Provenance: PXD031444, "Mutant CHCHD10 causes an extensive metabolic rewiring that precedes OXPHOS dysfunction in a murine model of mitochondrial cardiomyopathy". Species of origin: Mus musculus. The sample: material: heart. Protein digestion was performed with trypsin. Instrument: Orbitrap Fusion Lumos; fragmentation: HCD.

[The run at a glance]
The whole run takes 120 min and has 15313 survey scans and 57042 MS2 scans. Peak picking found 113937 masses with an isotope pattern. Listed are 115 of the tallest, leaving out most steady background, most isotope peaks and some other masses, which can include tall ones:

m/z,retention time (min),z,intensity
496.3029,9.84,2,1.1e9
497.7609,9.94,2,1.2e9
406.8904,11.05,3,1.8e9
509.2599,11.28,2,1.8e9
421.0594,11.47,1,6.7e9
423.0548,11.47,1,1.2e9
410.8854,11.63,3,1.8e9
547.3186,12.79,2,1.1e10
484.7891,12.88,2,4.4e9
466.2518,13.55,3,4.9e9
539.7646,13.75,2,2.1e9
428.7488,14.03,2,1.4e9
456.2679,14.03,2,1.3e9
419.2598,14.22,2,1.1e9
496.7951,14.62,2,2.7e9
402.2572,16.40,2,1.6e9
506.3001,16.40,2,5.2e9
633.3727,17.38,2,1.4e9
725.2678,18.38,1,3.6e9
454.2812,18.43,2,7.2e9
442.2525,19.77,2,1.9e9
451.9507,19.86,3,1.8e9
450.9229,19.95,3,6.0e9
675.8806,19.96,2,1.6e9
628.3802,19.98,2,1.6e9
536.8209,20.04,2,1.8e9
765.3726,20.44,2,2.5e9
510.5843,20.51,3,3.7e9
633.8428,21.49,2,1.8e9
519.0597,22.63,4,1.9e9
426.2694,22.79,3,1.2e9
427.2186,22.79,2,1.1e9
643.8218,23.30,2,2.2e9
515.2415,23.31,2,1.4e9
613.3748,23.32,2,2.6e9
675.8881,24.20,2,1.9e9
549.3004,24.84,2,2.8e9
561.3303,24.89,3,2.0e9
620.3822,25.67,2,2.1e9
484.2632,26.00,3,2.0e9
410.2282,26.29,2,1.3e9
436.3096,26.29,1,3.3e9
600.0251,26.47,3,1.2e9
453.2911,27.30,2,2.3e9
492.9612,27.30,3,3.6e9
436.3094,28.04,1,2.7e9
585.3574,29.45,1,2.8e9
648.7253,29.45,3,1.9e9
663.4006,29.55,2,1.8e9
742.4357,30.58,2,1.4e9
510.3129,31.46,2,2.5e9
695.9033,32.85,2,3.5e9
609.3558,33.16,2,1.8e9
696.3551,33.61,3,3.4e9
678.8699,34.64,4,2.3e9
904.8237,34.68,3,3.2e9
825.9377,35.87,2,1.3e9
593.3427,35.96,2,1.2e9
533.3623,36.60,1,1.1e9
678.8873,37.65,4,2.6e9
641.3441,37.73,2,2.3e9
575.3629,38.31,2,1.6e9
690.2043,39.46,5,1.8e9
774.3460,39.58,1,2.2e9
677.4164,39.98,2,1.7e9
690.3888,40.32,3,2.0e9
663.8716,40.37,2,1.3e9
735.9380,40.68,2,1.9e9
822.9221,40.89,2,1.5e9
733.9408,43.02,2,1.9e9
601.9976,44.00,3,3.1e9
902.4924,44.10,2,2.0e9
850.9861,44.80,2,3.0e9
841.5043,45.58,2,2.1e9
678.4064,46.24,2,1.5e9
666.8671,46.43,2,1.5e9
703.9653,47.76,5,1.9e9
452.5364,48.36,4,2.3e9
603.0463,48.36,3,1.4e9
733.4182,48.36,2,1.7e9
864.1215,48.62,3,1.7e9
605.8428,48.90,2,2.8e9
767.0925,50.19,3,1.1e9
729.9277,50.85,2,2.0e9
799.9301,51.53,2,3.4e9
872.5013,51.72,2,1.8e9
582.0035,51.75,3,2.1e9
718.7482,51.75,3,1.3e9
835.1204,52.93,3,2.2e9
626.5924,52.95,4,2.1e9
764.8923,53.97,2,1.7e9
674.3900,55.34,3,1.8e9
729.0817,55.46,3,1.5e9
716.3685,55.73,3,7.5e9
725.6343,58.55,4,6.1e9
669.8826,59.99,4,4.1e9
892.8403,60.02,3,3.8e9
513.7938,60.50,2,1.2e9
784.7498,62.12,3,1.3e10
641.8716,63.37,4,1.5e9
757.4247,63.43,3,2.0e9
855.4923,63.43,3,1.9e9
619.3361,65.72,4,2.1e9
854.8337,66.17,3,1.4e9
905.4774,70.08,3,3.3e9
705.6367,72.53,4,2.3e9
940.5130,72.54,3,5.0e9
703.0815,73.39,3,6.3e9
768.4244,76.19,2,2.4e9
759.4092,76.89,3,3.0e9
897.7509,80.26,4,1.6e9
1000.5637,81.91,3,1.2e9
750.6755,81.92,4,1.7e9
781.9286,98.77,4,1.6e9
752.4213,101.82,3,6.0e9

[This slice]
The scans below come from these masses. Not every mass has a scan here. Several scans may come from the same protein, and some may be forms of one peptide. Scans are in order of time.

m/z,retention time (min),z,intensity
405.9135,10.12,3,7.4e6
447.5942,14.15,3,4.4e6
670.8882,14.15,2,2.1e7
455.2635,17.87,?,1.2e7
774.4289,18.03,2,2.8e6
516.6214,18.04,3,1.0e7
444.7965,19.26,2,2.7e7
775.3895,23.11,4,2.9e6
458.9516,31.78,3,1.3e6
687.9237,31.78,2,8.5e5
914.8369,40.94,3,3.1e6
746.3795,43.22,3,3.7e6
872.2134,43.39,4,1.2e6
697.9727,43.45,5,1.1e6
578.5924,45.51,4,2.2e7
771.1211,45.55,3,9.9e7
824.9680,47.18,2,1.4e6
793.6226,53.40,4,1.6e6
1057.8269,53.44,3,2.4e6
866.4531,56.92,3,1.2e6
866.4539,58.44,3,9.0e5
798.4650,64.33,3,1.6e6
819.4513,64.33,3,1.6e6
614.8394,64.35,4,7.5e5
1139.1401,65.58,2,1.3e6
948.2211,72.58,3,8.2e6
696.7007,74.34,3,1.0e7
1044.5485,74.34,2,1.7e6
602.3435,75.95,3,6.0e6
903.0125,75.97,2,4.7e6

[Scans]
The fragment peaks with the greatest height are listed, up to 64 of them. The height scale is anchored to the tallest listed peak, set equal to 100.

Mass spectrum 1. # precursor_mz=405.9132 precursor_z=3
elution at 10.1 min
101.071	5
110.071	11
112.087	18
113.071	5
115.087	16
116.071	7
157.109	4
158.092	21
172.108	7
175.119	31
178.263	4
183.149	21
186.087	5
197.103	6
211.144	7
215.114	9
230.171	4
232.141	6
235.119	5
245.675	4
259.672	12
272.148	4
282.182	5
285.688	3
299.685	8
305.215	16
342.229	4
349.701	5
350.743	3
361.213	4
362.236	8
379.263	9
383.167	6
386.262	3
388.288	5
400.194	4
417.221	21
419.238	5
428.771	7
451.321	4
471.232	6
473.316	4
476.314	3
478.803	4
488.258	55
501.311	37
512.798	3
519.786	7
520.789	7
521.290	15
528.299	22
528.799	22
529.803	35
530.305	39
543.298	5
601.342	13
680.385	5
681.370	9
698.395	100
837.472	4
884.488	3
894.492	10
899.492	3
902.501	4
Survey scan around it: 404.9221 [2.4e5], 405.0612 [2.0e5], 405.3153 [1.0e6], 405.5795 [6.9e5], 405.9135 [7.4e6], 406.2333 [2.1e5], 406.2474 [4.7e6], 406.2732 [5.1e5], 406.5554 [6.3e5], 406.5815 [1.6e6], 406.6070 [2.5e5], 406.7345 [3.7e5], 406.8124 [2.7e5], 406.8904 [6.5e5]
Top candidate: (+304.21)-GRPIAGQGR, very strong
Ion assignments:
  698.395 y7
  488.258 y5
  501.311 b2-17
  175.119 y1
  183.149 int PI-28
  158.092 y1-17
  417.221 y4
  112.087 imm(R-17)
  305.215 cleaved tag
  601.342 y6
  259.672 b2^2
  681.370 y7-17
  215.114 y2-17
  299.685 b3-17^2
  362.236 b1
  428.771 b6^2
  211.144 int PI
  232.141 y2
  471.232 y5-17
  186.087 int GQ
  419.238 y8-17^2
  349.701 y7^2
  282.182 int PIA
  101.071 imm(Q)
  400.194 y4-17
  157.109 y1-18
  837.472 y8-17
  512.798 b8-17^2

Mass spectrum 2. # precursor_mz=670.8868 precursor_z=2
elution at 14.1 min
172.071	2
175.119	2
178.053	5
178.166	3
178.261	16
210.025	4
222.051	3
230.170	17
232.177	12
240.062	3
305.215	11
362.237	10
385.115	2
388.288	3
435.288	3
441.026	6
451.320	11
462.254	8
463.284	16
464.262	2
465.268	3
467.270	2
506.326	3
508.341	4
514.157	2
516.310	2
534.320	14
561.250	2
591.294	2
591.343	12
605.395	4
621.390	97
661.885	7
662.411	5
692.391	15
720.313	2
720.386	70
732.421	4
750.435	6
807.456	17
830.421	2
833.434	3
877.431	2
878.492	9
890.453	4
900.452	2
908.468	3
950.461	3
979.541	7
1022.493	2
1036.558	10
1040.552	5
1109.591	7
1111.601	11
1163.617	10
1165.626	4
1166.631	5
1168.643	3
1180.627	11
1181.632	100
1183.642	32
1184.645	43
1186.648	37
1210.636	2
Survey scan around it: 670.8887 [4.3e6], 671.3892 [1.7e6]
Top candidate: (+304.21)-GTAWIAVYR, very strong
Ion assignments:
  807.456 y6
  463.284 b2
  534.320 b3
  305.215 cleaved tag
  362.237 b1
  878.492 y7
  979.541 y8
  661.885 precursor-18^2
  506.326 a3
  435.288 a2
  175.119 y1
  516.310 b3-18

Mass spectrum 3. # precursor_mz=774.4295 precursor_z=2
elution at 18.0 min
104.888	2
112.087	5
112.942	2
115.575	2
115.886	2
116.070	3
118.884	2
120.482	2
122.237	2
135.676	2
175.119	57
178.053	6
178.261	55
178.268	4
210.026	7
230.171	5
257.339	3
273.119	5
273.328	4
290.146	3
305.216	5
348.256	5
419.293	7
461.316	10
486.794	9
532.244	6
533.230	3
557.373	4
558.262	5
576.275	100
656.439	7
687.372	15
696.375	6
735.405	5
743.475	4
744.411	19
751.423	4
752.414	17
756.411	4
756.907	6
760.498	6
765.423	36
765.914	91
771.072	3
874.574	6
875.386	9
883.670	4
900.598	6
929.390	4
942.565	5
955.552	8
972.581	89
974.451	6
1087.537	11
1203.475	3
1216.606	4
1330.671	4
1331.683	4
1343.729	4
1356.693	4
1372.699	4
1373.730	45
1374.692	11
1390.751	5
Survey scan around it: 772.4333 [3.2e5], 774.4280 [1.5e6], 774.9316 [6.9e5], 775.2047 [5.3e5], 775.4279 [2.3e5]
Top candidate: (+304.21)-RLVSPDGTQDR, very strong
Ion assignments:
  576.275 y5
  765.914 precursor-17^2
  972.581 b6
  175.119 y1
  1373.730 b10
  765.423 precursor-18^2
  687.372 b10^2
  1087.537 y10
  461.316 b1
  486.794 b6^2
  875.386 y8
  955.552 b6-17
  656.439 b3-17
  974.451 y9
  760.498 b4
  273.119 y2-17
  558.262 y5-18
  305.216 cleaved tag
  112.087 imm(R-17)
  743.475 b4-17
  557.373 b2-17
  290.146 y2

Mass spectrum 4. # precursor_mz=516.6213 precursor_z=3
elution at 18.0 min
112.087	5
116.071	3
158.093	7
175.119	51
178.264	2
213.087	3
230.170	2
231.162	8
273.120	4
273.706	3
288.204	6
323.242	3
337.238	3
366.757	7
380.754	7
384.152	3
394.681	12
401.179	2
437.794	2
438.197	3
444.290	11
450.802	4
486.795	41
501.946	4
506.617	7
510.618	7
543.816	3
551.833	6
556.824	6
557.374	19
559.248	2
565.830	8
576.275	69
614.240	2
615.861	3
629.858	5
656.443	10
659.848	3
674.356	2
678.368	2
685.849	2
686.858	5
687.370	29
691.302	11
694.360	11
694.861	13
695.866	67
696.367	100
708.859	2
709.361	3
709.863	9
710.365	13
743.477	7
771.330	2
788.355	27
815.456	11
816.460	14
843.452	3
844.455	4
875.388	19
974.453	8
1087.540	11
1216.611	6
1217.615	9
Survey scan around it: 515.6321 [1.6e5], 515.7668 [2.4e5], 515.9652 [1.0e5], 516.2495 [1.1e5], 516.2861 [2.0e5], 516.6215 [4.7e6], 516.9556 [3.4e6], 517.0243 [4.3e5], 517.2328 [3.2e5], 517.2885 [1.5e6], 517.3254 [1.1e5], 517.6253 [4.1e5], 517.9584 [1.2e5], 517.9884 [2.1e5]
Same neutral mass as scan 3, in a different charge state and at about the same time. Shared peaks include that scan's b6^2, b10^2, y1, y5, y8, y9 and y10.
Top candidate: (+304.21)-RLVSPDGTQDR, very strong
Ion assignments:
  576.275 y5
  175.119 y1
  486.795 b6^2
  687.370 b10^2
  788.355 y7
  557.374 b2-17
  875.388 y8
  394.681 y7^2
  691.302 y6
  1087.540 y10
  656.443 b3-17
  974.453 y9
  565.830 b8^2
  231.162 b1^2
  510.618 precursor-18^3
  158.093 y1-17
  380.754 b4^2
  743.477 b4-17
  556.824 b8-18^2
  629.858 b9^2
  112.087 imm(R-17)
  273.120 y2-17
  213.087 int PD
  438.197 y8^2
  337.238 b3^2
  559.248 y5-17
  678.368 b10-18^2
  771.330 y7-17
  401.179 y3-17
  614.240 int PDGTQD

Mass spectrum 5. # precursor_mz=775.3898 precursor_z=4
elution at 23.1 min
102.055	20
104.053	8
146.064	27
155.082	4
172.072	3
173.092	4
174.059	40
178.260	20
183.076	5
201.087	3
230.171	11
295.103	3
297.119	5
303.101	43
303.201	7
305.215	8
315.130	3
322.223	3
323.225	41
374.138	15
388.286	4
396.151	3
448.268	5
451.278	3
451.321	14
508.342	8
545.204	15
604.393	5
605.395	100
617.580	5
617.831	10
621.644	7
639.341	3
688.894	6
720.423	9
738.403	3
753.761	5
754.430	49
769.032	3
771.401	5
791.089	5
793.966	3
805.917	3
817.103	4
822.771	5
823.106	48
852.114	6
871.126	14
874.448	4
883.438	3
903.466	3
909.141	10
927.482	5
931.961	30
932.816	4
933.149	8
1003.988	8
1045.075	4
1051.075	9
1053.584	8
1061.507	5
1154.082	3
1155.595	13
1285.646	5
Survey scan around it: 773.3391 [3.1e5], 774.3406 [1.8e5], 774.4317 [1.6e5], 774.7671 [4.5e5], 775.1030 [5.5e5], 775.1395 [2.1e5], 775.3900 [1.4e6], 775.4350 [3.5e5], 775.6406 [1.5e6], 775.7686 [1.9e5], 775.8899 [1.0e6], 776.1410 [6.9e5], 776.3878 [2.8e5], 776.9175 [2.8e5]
Top candidate: unknown

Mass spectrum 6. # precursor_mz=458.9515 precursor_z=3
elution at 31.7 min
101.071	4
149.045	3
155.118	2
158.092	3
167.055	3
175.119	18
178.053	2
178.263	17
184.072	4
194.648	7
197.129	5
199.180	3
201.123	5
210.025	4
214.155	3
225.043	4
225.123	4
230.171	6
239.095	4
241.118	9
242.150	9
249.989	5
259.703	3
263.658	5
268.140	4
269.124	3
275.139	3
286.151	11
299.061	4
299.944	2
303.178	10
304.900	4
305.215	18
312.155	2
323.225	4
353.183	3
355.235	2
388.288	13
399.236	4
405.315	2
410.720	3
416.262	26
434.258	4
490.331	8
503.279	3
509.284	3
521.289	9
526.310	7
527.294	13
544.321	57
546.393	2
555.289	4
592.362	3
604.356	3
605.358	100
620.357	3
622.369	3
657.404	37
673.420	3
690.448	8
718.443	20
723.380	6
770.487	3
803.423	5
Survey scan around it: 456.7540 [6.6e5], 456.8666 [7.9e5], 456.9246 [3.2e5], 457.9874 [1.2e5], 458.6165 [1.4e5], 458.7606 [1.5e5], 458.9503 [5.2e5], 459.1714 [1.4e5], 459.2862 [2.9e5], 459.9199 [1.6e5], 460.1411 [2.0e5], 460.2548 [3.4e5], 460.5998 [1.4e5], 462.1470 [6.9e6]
Top candidate: K(+304.21)GDIIQLQR, strong
Ion assignments:
  605.358 b3
  544.321 y4
  657.404 y5
  416.262 y3
  718.443 b4
  175.119 y1
  305.215 cleaved tag
  527.294 y4-17
  286.151 y2-17
  303.178 y2
  242.150 int IQ
  490.331 b2
  690.448 a4
  526.310 y4-18
  399.236 y3-17
  434.258 y7-18^2
  101.071 imm(Q)
  770.487 y6
  158.092 y1-17
  214.155 int IQ-28
  355.235 int IIQ
  405.315 a1

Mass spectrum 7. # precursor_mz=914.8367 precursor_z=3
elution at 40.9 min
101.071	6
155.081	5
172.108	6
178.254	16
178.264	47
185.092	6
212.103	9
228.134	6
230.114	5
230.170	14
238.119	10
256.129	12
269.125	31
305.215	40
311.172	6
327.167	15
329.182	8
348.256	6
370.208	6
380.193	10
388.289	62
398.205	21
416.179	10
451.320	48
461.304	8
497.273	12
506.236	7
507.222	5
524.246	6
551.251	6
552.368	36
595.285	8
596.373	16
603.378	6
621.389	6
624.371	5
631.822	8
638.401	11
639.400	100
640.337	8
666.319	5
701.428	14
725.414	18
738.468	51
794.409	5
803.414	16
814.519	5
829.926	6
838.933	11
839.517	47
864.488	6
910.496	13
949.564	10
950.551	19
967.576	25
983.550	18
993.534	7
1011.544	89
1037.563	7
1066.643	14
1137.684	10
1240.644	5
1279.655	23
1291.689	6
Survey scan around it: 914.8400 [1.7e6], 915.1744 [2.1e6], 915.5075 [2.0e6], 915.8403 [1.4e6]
Top candidate: TGQEYK(+304.21)PGNPSAAAVQTVSTK(+304.21), very strong
Ion assignments:
  639.400 y3
  1011.544 b6
  738.468 y4
  451.320 y1
  839.517 y5
  305.215 cleaved tag
  552.368 y2
  269.125 b3-18
  967.576 y6
  1279.655 b9
  398.205 int PSAAA
  950.551 y6-17
  983.550 a6
  725.414 int EYK(+304.21)
  596.373 int YK(+304.21)
  803.414 b13^2
  327.167 int PSAA
  1066.643 y7
  701.428 int K(+304.21)PGN
  256.129 int PSA
  497.273 b6-18^2
  838.933 b14^2
  949.564 y6-18
  238.119 int PSA-18
  1137.684 y8
  416.179 b4
  212.103 int NP
  640.337 b9^2
  329.182 int VQT
  631.822 b9-17^2
  993.534 b6-18
  311.172 int VQT-18
  621.389 y3-18
  524.246 int PGNPSA
  228.134 int VQ
  101.071 imm(Q)
  829.926 b14-18^2
  370.208 int AAVQ
  185.092 int PS
  794.409 b13-18^2
  230.114 int QT
  155.081 int PG

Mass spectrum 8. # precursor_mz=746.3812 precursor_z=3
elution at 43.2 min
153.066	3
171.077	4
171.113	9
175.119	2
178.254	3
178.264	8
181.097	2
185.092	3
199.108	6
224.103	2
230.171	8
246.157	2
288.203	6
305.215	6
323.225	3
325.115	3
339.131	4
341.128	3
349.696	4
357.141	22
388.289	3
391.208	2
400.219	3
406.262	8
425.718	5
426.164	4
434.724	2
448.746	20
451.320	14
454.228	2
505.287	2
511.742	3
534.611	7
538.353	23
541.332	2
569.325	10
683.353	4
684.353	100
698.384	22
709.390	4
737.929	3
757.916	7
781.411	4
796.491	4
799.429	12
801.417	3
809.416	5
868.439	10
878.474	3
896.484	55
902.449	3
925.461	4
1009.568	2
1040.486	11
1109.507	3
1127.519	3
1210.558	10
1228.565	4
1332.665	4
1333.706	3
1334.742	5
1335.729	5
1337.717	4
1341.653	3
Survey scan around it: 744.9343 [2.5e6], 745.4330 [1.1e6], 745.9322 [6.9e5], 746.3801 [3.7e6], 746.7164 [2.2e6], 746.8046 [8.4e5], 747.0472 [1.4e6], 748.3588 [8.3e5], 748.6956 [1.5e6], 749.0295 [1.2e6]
Top candidate: (+304.21)-TYDPSGDSTLPTC(+57.02)SK(+304.21), very strong
Ion assignments:
  684.353 b3
  896.484 y5
  538.353 y2
  357.141 int DPSG
  698.384 y3
  448.746 y5^2
  451.320 y1
  799.429 y4
  1040.486 b7
  1210.558 b9-18
  868.439 b5
  569.325 b2
  171.113 int PT-28
  406.262 b1
  199.108 int PT
  305.215 cleaved tag
  349.696 y3^2
  781.411 b4
  925.461 b6
  1228.565 b9
  878.474 y5-18
  185.092 int PS
  1109.507 b8-18
  1341.653 b10
  1127.519 b8
  400.219 y4^2
  505.287 y6^2
  1009.568 y6
  181.097 int PT-18
  541.332 a2

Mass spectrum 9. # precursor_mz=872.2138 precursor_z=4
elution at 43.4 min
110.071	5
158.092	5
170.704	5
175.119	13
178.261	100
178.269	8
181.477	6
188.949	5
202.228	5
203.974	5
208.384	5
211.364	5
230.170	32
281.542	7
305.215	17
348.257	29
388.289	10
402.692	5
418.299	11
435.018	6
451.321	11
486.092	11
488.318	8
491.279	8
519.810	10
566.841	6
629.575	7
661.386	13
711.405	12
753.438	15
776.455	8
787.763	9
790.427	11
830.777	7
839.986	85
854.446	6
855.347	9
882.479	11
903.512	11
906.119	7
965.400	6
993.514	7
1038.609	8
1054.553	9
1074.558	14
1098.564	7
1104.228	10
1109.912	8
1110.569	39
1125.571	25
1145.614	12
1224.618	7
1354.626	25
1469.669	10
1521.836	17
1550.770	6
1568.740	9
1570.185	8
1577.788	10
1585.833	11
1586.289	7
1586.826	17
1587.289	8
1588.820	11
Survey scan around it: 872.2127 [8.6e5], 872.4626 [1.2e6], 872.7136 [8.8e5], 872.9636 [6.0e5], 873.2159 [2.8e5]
Top candidate: (+304.21)-ADK(+304.21)DYHFK(+304.21)VDNDENEHQLSLR, very strong
Ion assignments:
  348.257 a1
  1354.626 y11
  1125.571 y9
  305.215 cleaved tag
  753.438 y6
  1074.558 y15^2
  175.119 y1
  711.405 b10^3
  882.479 y7
  519.810 b4^2
  1469.669 y12
  787.763 b12^3
  1568.740 y13
  488.318 y4
  1038.609 b4
  491.279 b2
  1224.618 y17^2
  830.777 b13^3
  158.092 y1-17
  110.071 imm(H)

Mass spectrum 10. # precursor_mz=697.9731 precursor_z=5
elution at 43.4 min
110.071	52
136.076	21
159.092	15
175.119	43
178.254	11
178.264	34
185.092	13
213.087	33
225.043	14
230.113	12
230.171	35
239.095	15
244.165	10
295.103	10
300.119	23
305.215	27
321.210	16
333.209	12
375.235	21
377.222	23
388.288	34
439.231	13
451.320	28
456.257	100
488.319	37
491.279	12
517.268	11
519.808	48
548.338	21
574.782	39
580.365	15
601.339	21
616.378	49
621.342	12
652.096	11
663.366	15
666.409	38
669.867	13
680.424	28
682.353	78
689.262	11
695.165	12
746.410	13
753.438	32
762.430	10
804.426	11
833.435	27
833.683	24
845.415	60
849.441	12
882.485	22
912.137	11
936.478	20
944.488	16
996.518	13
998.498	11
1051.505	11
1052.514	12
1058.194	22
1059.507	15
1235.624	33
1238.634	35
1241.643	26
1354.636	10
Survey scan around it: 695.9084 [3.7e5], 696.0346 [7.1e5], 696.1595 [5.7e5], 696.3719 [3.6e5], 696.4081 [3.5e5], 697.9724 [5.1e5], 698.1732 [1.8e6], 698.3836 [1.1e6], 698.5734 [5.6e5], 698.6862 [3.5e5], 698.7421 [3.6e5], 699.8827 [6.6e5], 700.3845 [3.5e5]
Same neutral mass as scan 9, in a different charge state and at about the same time. The peaks in common include scan 9's b2, b4^2, y1, y4, y6, y7 and y11.
Top candidate: (+304.21)-ADK(+304.21)DYHFK(+304.21)VDNDENEHQLSLR, very strong
Ion assignments:
  110.071 imm(H)
  616.378 y5
  519.808 b4^2
  175.119 y1
  488.319 y4
  753.438 y6
  305.215 cleaved tag
  377.222 y6^2
  882.485 y7
  601.339 b5^2
  136.076 imm(Y)
  375.235 y3
  663.366 int DK(+304.21)D
  669.867 b6^2
  996.518 y8
  491.279 b2
  1354.636 y11

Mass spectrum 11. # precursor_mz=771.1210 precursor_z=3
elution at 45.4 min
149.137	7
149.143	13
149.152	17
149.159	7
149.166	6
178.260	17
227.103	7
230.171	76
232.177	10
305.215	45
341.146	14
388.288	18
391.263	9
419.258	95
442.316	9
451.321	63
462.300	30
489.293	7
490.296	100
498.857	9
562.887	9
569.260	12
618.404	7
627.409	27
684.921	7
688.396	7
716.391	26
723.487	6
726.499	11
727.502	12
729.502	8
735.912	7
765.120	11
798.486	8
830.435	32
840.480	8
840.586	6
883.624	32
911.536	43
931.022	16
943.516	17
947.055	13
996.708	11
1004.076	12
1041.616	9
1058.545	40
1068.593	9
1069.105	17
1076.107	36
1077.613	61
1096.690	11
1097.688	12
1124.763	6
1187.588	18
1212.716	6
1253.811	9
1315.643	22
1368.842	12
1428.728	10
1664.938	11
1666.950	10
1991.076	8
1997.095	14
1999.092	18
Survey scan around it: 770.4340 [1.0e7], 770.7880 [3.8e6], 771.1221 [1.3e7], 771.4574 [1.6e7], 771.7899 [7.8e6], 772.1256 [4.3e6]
Top candidate: (+304.21)-NAPENLDEQIK(+304.21)K(+304.21), very strong
Ion assignments:
  490.296 b2
  419.258 b1
  451.321 y1
  305.215 cleaved tag
  911.536 y10^2
  1058.545 b7
  830.435 b5
  883.624 y2
  462.300 a2
  627.409 y5^2
  716.391 b4
  1315.643 b9
  1187.588 b8
  943.516 b6
  931.022 b11^2
  341.146 int PEN
  947.055 y11^2
  1368.842 y6
  569.260 int PENLD
  765.120 precursor-18^3
  996.708 y3
  1428.728 b10
  1253.811 y5
  391.263 a1
  442.316 y2^2
  498.857 y3^2
  562.887 y4^2
  798.486 y8^2
  684.921 y6^2
  688.396 a4
  618.404 y5-18^2
  227.103 int PE
  1124.763 y4

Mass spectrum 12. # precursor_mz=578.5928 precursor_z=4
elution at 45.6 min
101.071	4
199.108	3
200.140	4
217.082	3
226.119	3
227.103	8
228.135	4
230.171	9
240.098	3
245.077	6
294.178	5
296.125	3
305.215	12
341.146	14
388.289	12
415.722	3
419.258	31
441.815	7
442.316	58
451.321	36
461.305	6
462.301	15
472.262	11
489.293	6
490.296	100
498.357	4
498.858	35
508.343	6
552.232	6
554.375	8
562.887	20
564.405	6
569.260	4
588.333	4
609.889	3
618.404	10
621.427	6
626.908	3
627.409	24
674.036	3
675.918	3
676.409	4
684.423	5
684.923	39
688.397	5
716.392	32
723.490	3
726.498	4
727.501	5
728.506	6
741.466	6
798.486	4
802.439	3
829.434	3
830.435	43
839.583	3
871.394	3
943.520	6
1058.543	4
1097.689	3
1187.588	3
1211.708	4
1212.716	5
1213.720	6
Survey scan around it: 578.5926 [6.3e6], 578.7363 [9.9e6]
Same neutral mass as scan 11, at another charge and at about the same time. Shared peaks include scan 11's b8, y1, y2^2, y3^2, y4^2, y5^2, y6^2 and y8^2.
Top candidate: (+304.21)-NAPENLDEQIK(+304.21)K(+304.21), very strong
Ion assignments:
  490.296 b2
  442.316 y2^2
  830.435 b5
  684.923 y6^2
  451.321 y1
  498.858 y3^2
  716.392 b4
  419.258 b1
  627.409 y5^2
  562.887 y4^2
  462.301 a2
  341.146 int PEN
  305.215 cleaved tag
  618.404 y5-18^2
  554.375 y4-17^2
  227.103 int PE
  943.520 b6
  245.077 int DE
  741.466 y7^2
  688.397 a4
  1058.543 b7
  228.135 int NL
  200.140 int NL-28
  676.409 y6-17^2
  101.071 imm(Q)
  569.260 int PENLD
  798.486 y8^2
  802.439 a5
  675.918 y6-18^2
  199.108 int PE-28
  1187.588 b8
  217.082 int DE-28

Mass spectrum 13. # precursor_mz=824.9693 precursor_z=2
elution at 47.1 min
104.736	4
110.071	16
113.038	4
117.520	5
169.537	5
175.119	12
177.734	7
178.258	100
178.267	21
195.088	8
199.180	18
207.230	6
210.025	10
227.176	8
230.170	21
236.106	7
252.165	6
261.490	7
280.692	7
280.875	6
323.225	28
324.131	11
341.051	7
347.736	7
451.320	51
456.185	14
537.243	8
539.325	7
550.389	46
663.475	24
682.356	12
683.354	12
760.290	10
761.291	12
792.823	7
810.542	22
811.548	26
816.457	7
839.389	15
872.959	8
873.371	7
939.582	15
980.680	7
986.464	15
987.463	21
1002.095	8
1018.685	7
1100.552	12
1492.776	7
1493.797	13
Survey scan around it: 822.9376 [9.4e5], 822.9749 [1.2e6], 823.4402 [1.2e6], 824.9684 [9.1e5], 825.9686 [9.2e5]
Top candidate: LISSDGHEFIVK(+304.21), very strong
Ion assignments:
  451.320 y1
  550.389 y2
  663.475 y3
  810.542 y4
  199.180 a2
  110.071 imm(H)
  986.464 b9
  839.389 b8
  939.582 y5
  324.131 int GHE
  227.176 b2
  816.457 precursor-17^2

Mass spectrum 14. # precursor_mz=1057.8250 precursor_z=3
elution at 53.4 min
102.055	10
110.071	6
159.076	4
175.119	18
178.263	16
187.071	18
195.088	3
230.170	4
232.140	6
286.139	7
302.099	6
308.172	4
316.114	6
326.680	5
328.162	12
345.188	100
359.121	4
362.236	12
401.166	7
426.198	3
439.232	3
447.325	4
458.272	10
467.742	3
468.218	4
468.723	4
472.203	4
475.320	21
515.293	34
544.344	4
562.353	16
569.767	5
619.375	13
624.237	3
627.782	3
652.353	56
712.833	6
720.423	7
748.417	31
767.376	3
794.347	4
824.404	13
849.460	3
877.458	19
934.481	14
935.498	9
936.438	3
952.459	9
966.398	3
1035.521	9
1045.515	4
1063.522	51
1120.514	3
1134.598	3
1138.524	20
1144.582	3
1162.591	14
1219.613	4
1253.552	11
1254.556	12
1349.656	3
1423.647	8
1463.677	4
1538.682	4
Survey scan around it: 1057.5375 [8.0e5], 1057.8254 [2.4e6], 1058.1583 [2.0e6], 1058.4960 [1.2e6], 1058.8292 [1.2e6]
Top candidate: (+304.21)-GLSGEEGEVGEDGLDGLDGEQGDHGIP(+15.99)GR, strong
Ion assignments:
  345.188 y3
  652.353 y6
  1063.522 b8
  515.293 y5
  748.417 b5
  475.320 b2
  1138.524 y11
  877.458 b6
  187.071 int GE
  175.119 y1
  562.353 b3
  934.481 b7
  1162.591 b9
  824.404 y8
  619.375 b4
  328.162 y3-17
  1254.556 y12 M+1
  362.236 b1
  1253.552 y12
  458.272 y4
  102.055 imm(E)
  952.459 y9
  1423.647 y14
  720.423 a5
  401.166 int VGED
  286.139 int GEV
  302.099 int GED
  110.071 imm(H)
  232.140 y2
  316.114 int GEE
  569.767 y11^2
  326.680 y6^2
  1463.677 b12
  1538.682 y15
  159.076 int GE-28
  1219.613 b10
  544.344 b3-18
  359.121 int GEDG
  447.325 a2
  1045.515 b8-18
  468.723 y9-17^2 M+1
  468.218 y9-17^2
  308.172 int HGI
  195.088 int HG
  767.376 y7
  1134.598 a9
  1120.514 y11-18
  1144.582 b9-18
  849.460 a6

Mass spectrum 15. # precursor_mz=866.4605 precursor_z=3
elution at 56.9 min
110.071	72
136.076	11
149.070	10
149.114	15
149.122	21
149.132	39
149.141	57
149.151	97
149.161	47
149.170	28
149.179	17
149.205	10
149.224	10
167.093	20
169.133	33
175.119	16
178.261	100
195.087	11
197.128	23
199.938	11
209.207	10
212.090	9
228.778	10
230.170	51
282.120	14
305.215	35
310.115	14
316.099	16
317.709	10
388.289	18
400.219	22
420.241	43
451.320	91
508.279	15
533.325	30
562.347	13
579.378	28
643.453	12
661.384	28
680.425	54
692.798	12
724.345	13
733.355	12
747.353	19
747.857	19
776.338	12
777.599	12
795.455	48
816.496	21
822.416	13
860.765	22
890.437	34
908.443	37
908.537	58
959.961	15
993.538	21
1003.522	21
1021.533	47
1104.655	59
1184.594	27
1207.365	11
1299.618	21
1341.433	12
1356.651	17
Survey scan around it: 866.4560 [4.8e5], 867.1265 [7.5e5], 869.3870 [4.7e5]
Top candidate: (+304.21)-DLQC(+57.02)SLYN(+0.98)GHPVLDTQK(+304.21), very strong
Ion assignments:
  451.320 y1
  110.071 imm(H)
  1104.655 y7
  908.537 y5
  680.425 y3
  795.455 y4
  1021.533 b6
  420.241 b1
  908.443 b5
  305.215 cleaved tag
  890.437 b5-18
  169.133 int PV-28
  533.325 b2
  579.378 y2
  661.384 b3
  1184.594 b7
  197.128 int PV
  1003.522 b6-18
  1299.618 b8
  993.538 a6
  167.093 int GH-28
  747.857 b10^2 M+1
  747.353 b10^2
  1356.651 b9
  310.115 int N(+0.98)GH
  562.347 y2-17
  195.087 int GH
  136.076 imm(Y)

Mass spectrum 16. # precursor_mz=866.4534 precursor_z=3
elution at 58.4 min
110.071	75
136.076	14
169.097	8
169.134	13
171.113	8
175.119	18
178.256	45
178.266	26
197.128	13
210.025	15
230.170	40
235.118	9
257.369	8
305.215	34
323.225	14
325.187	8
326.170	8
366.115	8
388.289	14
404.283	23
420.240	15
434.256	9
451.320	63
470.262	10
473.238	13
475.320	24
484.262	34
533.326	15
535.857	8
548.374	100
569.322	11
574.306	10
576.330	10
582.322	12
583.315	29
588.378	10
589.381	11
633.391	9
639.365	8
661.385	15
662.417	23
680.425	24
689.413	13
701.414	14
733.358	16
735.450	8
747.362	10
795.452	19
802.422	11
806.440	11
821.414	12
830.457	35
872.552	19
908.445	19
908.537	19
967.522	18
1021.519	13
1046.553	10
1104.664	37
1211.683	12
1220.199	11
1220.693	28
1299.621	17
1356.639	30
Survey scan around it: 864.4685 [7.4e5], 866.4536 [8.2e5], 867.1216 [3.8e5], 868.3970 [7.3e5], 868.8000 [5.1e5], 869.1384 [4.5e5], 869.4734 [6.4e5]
The same precursor as scan 15, but 2 min later. The peaks in common include scan 15's b8, b9, b10^2, y1, y3, y4, y5 and y7.
Top candidate: (+304.21)-DLQC(+57.02)SLYN(+0.98)GHPVLDTQK(+304.21), very strong
Ion assignments:
  110.071 imm(H)
  451.320 y1
  1104.664 y7
  305.215 cleaved tag
  1356.639 b9
  680.425 y3
  662.417 y3-18
  795.452 y4
  908.445 b5
  908.537 y5
  1299.621 b8
  533.326 b2
  661.385 b3
  420.240 b1
  136.076 imm(Y)
  821.414 b4
  747.362 b10^2
  633.391 a3

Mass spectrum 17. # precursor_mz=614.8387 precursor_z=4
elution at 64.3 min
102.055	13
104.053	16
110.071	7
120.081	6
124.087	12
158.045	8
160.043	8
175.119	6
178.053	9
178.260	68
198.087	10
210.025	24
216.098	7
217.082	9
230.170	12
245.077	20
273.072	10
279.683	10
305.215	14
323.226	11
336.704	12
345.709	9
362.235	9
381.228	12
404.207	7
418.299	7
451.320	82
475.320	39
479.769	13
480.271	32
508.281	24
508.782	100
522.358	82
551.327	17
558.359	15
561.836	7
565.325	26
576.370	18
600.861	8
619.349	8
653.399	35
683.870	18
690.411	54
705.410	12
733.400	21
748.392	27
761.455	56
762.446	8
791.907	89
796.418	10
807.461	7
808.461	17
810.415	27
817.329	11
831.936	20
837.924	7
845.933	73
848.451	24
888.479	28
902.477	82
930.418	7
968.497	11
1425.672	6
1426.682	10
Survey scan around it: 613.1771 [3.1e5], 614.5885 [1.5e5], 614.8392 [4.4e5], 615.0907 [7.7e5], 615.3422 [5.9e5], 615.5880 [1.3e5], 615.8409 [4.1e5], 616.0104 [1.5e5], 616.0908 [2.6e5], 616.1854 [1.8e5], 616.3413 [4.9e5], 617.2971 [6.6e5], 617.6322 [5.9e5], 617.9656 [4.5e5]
Top candidate: (+304.21)-GITNALSEEDREALMAK(+304.21), very strong
Ion assignments:
  791.907 y11^2
  902.477 b14^2
  522.358 y2
  451.320 y1
  845.933 b13^2
  761.455 b5
  690.411 b4
  475.320 b2
  653.399 y3
  748.392 y10^2
  810.415 b12^2
  848.451 y12^2
  245.077 int ED
  576.370 b3
  683.870 y9^2
  104.053 imm(M)
  558.359 b3-18
  305.215 cleaved tag
  102.055 imm(E)
  198.087 int TN-18
  362.235 b1
  217.082 int SE
  619.349 y8^2
  561.836 y7^2
  216.098 int TN

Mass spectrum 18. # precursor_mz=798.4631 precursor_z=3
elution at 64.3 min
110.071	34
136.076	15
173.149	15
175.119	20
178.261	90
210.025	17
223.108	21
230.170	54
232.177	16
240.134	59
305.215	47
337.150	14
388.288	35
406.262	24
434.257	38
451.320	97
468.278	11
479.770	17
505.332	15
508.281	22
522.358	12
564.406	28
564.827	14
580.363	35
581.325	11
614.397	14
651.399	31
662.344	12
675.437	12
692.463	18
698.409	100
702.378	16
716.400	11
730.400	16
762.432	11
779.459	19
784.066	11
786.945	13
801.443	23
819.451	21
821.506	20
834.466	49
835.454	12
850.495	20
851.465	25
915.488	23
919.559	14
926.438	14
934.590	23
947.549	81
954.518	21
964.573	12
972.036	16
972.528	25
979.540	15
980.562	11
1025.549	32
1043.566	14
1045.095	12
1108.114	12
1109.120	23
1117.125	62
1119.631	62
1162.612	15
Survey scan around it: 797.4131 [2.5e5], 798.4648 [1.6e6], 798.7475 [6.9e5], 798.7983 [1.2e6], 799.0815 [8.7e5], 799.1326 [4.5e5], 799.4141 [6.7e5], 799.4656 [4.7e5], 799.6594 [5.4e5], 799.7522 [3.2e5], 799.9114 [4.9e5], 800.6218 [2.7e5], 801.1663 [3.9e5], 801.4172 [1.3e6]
Top candidate: (+304.21)-EFTDETK(+304.21)LEQLK(+304.21), very strong
Ion assignments:
  451.320 y1
  305.215 cleaved tag
  434.257 b1
  564.406 y2
  851.465 b9^2
  406.262 a1
  934.590 y5
  915.488 b10^2
  821.506 y4
  692.463 y3
  730.400 b7^2
  972.036 b11^2
  926.438 b5
  786.945 b8^2
  675.437 y3-17
  980.562 y11^2
  581.325 b2

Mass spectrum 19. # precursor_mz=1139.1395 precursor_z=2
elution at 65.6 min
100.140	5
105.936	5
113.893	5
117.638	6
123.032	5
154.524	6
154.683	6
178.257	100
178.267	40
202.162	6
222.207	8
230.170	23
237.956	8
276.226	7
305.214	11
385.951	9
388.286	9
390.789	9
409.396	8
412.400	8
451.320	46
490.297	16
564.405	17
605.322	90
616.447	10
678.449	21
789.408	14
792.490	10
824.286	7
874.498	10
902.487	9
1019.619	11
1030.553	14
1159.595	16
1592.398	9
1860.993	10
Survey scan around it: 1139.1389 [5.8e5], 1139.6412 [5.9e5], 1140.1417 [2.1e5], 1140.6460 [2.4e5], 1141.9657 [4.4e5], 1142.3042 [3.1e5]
Top candidate: (+304.21)-ANDPSLQEVNLNNIK(+304.21), very strong
Ion assignments:
  605.322 b3
  451.320 y1
  678.449 y3
  564.405 y2
  490.297 b2
  1159.595 b8
  789.408 b5
  1030.553 b7
  1019.619 y6
  305.214 cleaved tag
  874.498 a6
  792.490 y4
  902.487 b6

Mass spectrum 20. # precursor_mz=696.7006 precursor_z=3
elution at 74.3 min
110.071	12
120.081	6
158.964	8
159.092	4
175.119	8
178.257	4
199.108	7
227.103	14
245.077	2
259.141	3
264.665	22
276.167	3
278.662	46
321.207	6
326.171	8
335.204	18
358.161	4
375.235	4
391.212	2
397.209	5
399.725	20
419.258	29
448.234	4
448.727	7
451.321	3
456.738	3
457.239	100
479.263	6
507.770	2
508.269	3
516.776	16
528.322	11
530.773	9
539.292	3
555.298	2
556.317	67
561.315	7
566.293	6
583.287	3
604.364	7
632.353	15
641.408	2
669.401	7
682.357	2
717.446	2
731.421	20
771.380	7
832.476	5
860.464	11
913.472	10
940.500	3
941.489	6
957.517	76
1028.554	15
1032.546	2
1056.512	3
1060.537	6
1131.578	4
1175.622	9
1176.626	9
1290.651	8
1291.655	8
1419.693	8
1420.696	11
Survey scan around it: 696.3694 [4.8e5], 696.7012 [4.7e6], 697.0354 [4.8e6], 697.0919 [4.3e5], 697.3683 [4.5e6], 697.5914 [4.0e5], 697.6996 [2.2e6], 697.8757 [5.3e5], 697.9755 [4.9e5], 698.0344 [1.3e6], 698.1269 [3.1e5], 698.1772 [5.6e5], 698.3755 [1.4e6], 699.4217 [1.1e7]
Top candidate: (+304.21)-NHIEDFAPEVAWVTR, very strong
Ion assignments:
  457.239 b5^2
  957.517 y8
  556.317 b2
  278.662 b2^2
  419.258 b1
  399.725 b4^2
  731.421 y6
  335.204 b3^2
  1028.554 y9
  632.353 y5
  227.103 int PE
  110.071 imm(H)
  860.464 y7
  1420.696 y12 M+1
  528.322 a2
  913.472 b5
  530.773 b6^2
  1176.626 y10 M+1
  1175.622 y10
  1291.655 y11 M+1
  1419.693 y12
  326.171 int PEV
  1290.651 y11
  175.119 y1
  561.315 y4
  448.727 b5-17^2
  669.401 b3
  199.108 int PE-28
  566.293 b7^2
  1060.537 b6
  479.263 y8^2
  120.081 imm(F)
  397.209 int APEV
  448.234 b5-18^2
  1131.578 b7
  375.235 y3
  358.161 int IED
  159.092 imm(W)
  539.292 b2-17
  583.287 int PEVAW
  276.167 y2
  259.141 y2-17
  641.408 a3
  245.077 int ED
  1032.546 a6
  391.212 b4-17^2
  682.357 int PEVAWV

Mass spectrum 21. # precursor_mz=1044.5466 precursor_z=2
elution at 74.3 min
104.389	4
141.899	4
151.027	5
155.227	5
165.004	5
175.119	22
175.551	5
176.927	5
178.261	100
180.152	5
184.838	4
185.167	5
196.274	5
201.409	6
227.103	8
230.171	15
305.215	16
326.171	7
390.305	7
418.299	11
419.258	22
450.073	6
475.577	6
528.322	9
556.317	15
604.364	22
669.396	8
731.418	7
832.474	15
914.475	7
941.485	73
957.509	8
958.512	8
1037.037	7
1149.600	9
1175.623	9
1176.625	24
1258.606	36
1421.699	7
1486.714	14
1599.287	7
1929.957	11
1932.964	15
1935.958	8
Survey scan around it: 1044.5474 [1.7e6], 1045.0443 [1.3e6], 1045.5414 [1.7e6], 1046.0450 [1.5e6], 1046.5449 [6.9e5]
The same neutral mass as scan 20, at another charge and at about the same time. Recurring here: scan 20's b1, b2, b3, y1, y6, y8 and y10.
Top candidate: (+304.21)-NHIEDFAPEVAWVTR, very strong
Ion assignments:
  419.258 b1
  175.119 y1
  305.215 cleaved tag
  556.317 b2
  528.322 a2
  1175.623 y10
  669.396 b3
  958.512 y8 M+1
  957.509 y8
  731.418 y6

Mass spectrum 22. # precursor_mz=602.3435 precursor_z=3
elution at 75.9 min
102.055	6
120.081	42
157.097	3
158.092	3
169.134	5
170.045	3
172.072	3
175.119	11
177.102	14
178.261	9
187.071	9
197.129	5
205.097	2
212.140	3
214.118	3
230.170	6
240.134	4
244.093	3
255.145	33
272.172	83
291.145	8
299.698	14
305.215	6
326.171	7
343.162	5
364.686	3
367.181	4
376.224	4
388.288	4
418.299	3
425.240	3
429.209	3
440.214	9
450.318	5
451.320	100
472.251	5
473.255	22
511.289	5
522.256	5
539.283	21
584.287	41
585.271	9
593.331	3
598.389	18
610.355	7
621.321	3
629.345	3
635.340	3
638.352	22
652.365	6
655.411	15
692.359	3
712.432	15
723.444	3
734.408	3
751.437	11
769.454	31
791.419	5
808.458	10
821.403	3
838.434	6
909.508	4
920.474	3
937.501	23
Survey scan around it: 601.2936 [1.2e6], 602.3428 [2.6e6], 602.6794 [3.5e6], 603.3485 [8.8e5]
Top candidate: VPVENVLGEVGGGFK(+304.21), very strong
Ion assignments:
  451.320 y1
  120.081 imm(F)
  769.454 y5
  937.501 b9
  638.352 b6
  539.283 b5
  598.389 y2
  655.411 y3
  712.432 y4
  177.102 int GF-28
  299.698 y2^2
  751.437 b7
  808.458 b8
  187.071 int GE
  440.214 int PVEN
  610.355 a6
  326.171 int PVE
  102.055 imm(E)
  652.365 int PVENVL
  305.215 cleaved tag
  343.162 int VEN
  511.289 a5
  522.256 b5-17
  169.134 a2
  197.129 b2
  909.508 a9
  734.408 b7-17
  920.474 b9-17
  157.097 int VG
  214.118 int NV
  621.321 b6-17
  244.093 int EN
  723.444 a7
  425.240 b4
  172.072 int GGG
  205.097 int GF

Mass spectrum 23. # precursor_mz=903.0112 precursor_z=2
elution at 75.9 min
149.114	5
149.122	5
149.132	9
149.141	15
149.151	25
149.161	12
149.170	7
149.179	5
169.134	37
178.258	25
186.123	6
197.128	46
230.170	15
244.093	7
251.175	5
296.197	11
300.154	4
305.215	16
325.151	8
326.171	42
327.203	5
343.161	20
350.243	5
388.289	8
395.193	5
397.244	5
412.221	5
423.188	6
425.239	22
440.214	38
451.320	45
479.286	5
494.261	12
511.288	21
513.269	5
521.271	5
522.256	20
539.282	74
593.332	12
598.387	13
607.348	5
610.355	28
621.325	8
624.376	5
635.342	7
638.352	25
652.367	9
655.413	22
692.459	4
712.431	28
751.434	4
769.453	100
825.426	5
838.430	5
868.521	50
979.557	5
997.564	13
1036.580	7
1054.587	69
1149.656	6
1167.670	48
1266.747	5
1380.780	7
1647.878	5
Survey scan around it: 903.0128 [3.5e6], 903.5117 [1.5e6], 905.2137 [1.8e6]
The same neutral mass as scan 22, at another charge and at about the same time. The peaks in common include scan 22's b5, b6, b7, y1, y2, y3, y4 and y5.
Top candidate: VPVENVLGEVGGGFK(+304.21), very strong
Ion assignments:
  769.453 y5
  539.282 b5
  1054.587 y8
  868.521 y6
  1167.670 y9
  197.128 b2
  451.320 y1
  326.171 int PVE
  440.214 int PVEN
  169.134 a2
  712.431 y4
  610.355 a6
  638.352 b6
  655.413 y3
  425.239 b4
  511.288 a5
  522.256 b5-17
  343.161 int VEN
  305.215 cleaved tag
  598.387 y2
  997.564 y7
  296.197 b3
  652.367 int PVENVL
  621.325 b6-17
  325.151 int VEN-18
  1380.780 y11
  244.093 int EN
  1149.656 y9-18
  1266.747 y10
  979.557 y7-18
  327.203 int NVL
  397.244 a4
  521.271 b5-18
  300.154 int LGE
  751.434 b7

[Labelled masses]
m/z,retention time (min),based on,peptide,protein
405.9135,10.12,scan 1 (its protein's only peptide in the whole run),(+304.21)-GRPIAGQGR,Ccs (rests on one peptide)
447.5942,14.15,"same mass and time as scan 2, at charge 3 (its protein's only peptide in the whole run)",(+304.21)-GTAWIAVYR,RIKEN cDNA 7530416G11 gene (J3QJX6) (rests on one peptide)
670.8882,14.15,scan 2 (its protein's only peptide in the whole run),(+304.21)-GTAWIAVYR,RIKEN cDNA 7530416G11 gene (J3QJX6) (rests on one peptide)
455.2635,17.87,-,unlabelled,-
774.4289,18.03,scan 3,(+304.21)-RLVSPDGTQDR,Adamtsl5
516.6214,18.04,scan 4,(+304.21)-RLVSPDGTQDR,Adamtsl5
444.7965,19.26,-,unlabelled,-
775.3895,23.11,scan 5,unlabelled,-
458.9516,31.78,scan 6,K(+304.21)GDIIQLQR,Eprs1
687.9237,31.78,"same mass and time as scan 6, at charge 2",K(+304.21)GDIIQLQR,Eprs1
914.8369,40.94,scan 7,TGQEYK(+304.21)PGNPSAAAVQTVSTK(+304.21),Eprs1
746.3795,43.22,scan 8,(+304.21)-TYDPSGDSTLPTC(+57.02)SK(+304.21),Nop58
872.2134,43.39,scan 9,(+304.21)-ADK(+304.21)DYHFK(+304.21)VDNDENEHQLSLR,Npm1
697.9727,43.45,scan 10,(+304.21)-ADK(+304.21)DYHFK(+304.21)VDNDENEHQLSLR,Npm1
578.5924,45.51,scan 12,(+304.21)-NAPENLDEQIK(+304.21)K(+304.21),Acad9
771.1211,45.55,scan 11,(+304.21)-NAPENLDEQIK(+304.21)K(+304.21),Acad9
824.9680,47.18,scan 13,LISSDGHEFIVK(+304.21),Eloc
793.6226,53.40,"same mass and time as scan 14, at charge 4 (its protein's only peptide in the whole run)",(+304.21)-GLSGEEGEVGEDGLDGLDGEQGDHGIP(+15.99)GR,Col6a6 (rests on one peptide)
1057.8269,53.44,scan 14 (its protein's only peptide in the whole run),(+304.21)-GLSGEEGEVGEDGLDGLDGEQGDHGIP(+15.99)GR,Col6a6 (rests on one peptide)
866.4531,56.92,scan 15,(+304.21)-DLQC(+57.02)SLYN(+0.98)GHPVLDTQK(+304.21),Adamtsl5
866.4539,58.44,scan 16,(+304.21)-DLQC(+57.02)SLYN(+0.98)GHPVLDTQK(+304.21),Adamtsl5
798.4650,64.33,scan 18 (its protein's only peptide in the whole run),(+304.21)-EFTDETK(+304.21)LEQLK(+304.21),Fhip1a (rests on one peptide)
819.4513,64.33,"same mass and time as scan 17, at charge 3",(+304.21)-GITNALSEEDREALMAK(+304.21),Eprs1
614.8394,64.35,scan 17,(+304.21)-GITNALSEEDREALMAK(+304.21),Eprs1
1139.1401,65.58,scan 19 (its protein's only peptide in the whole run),(+304.21)-ANDPSLQEVNLNNIK(+304.21),Tmod2 (rests on one peptide)
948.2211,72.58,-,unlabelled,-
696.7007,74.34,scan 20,(+304.21)-NHIEDFAPEVAWVTR,Eprs1
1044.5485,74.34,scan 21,(+304.21)-NHIEDFAPEVAWVTR,Eprs1
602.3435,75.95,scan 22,VPVENVLGEVGGGFK(+304.21),Acad9
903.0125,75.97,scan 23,VPVENVLGEVGGGFK(+304.21),Acad9

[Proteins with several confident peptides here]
- Scans 3, 4, 15 and 16: 2 peptides of ADAMTS-like 5 (Adamtsl5, D3Z689). These scans cover residues 106-122 and 446-456 of its 485 residues.
- Scans 6, 7, 17, 20 and 21: 4 peptides of Bifunctional glutamate/proline--tRNA ligase (Eprs1, Q8CGC7). These scans cover residues 666-674, 795-815, 1092-1106 and 1310-1326 of its 1512 residues.
- Scans 11, 12, 22 and 23: 2 peptides of Complex I assembly factor ACAD9, mitochondrial (Acad9, Q8JZN5). These scans cover residues 284-298 and 593-604 of its 625 residues.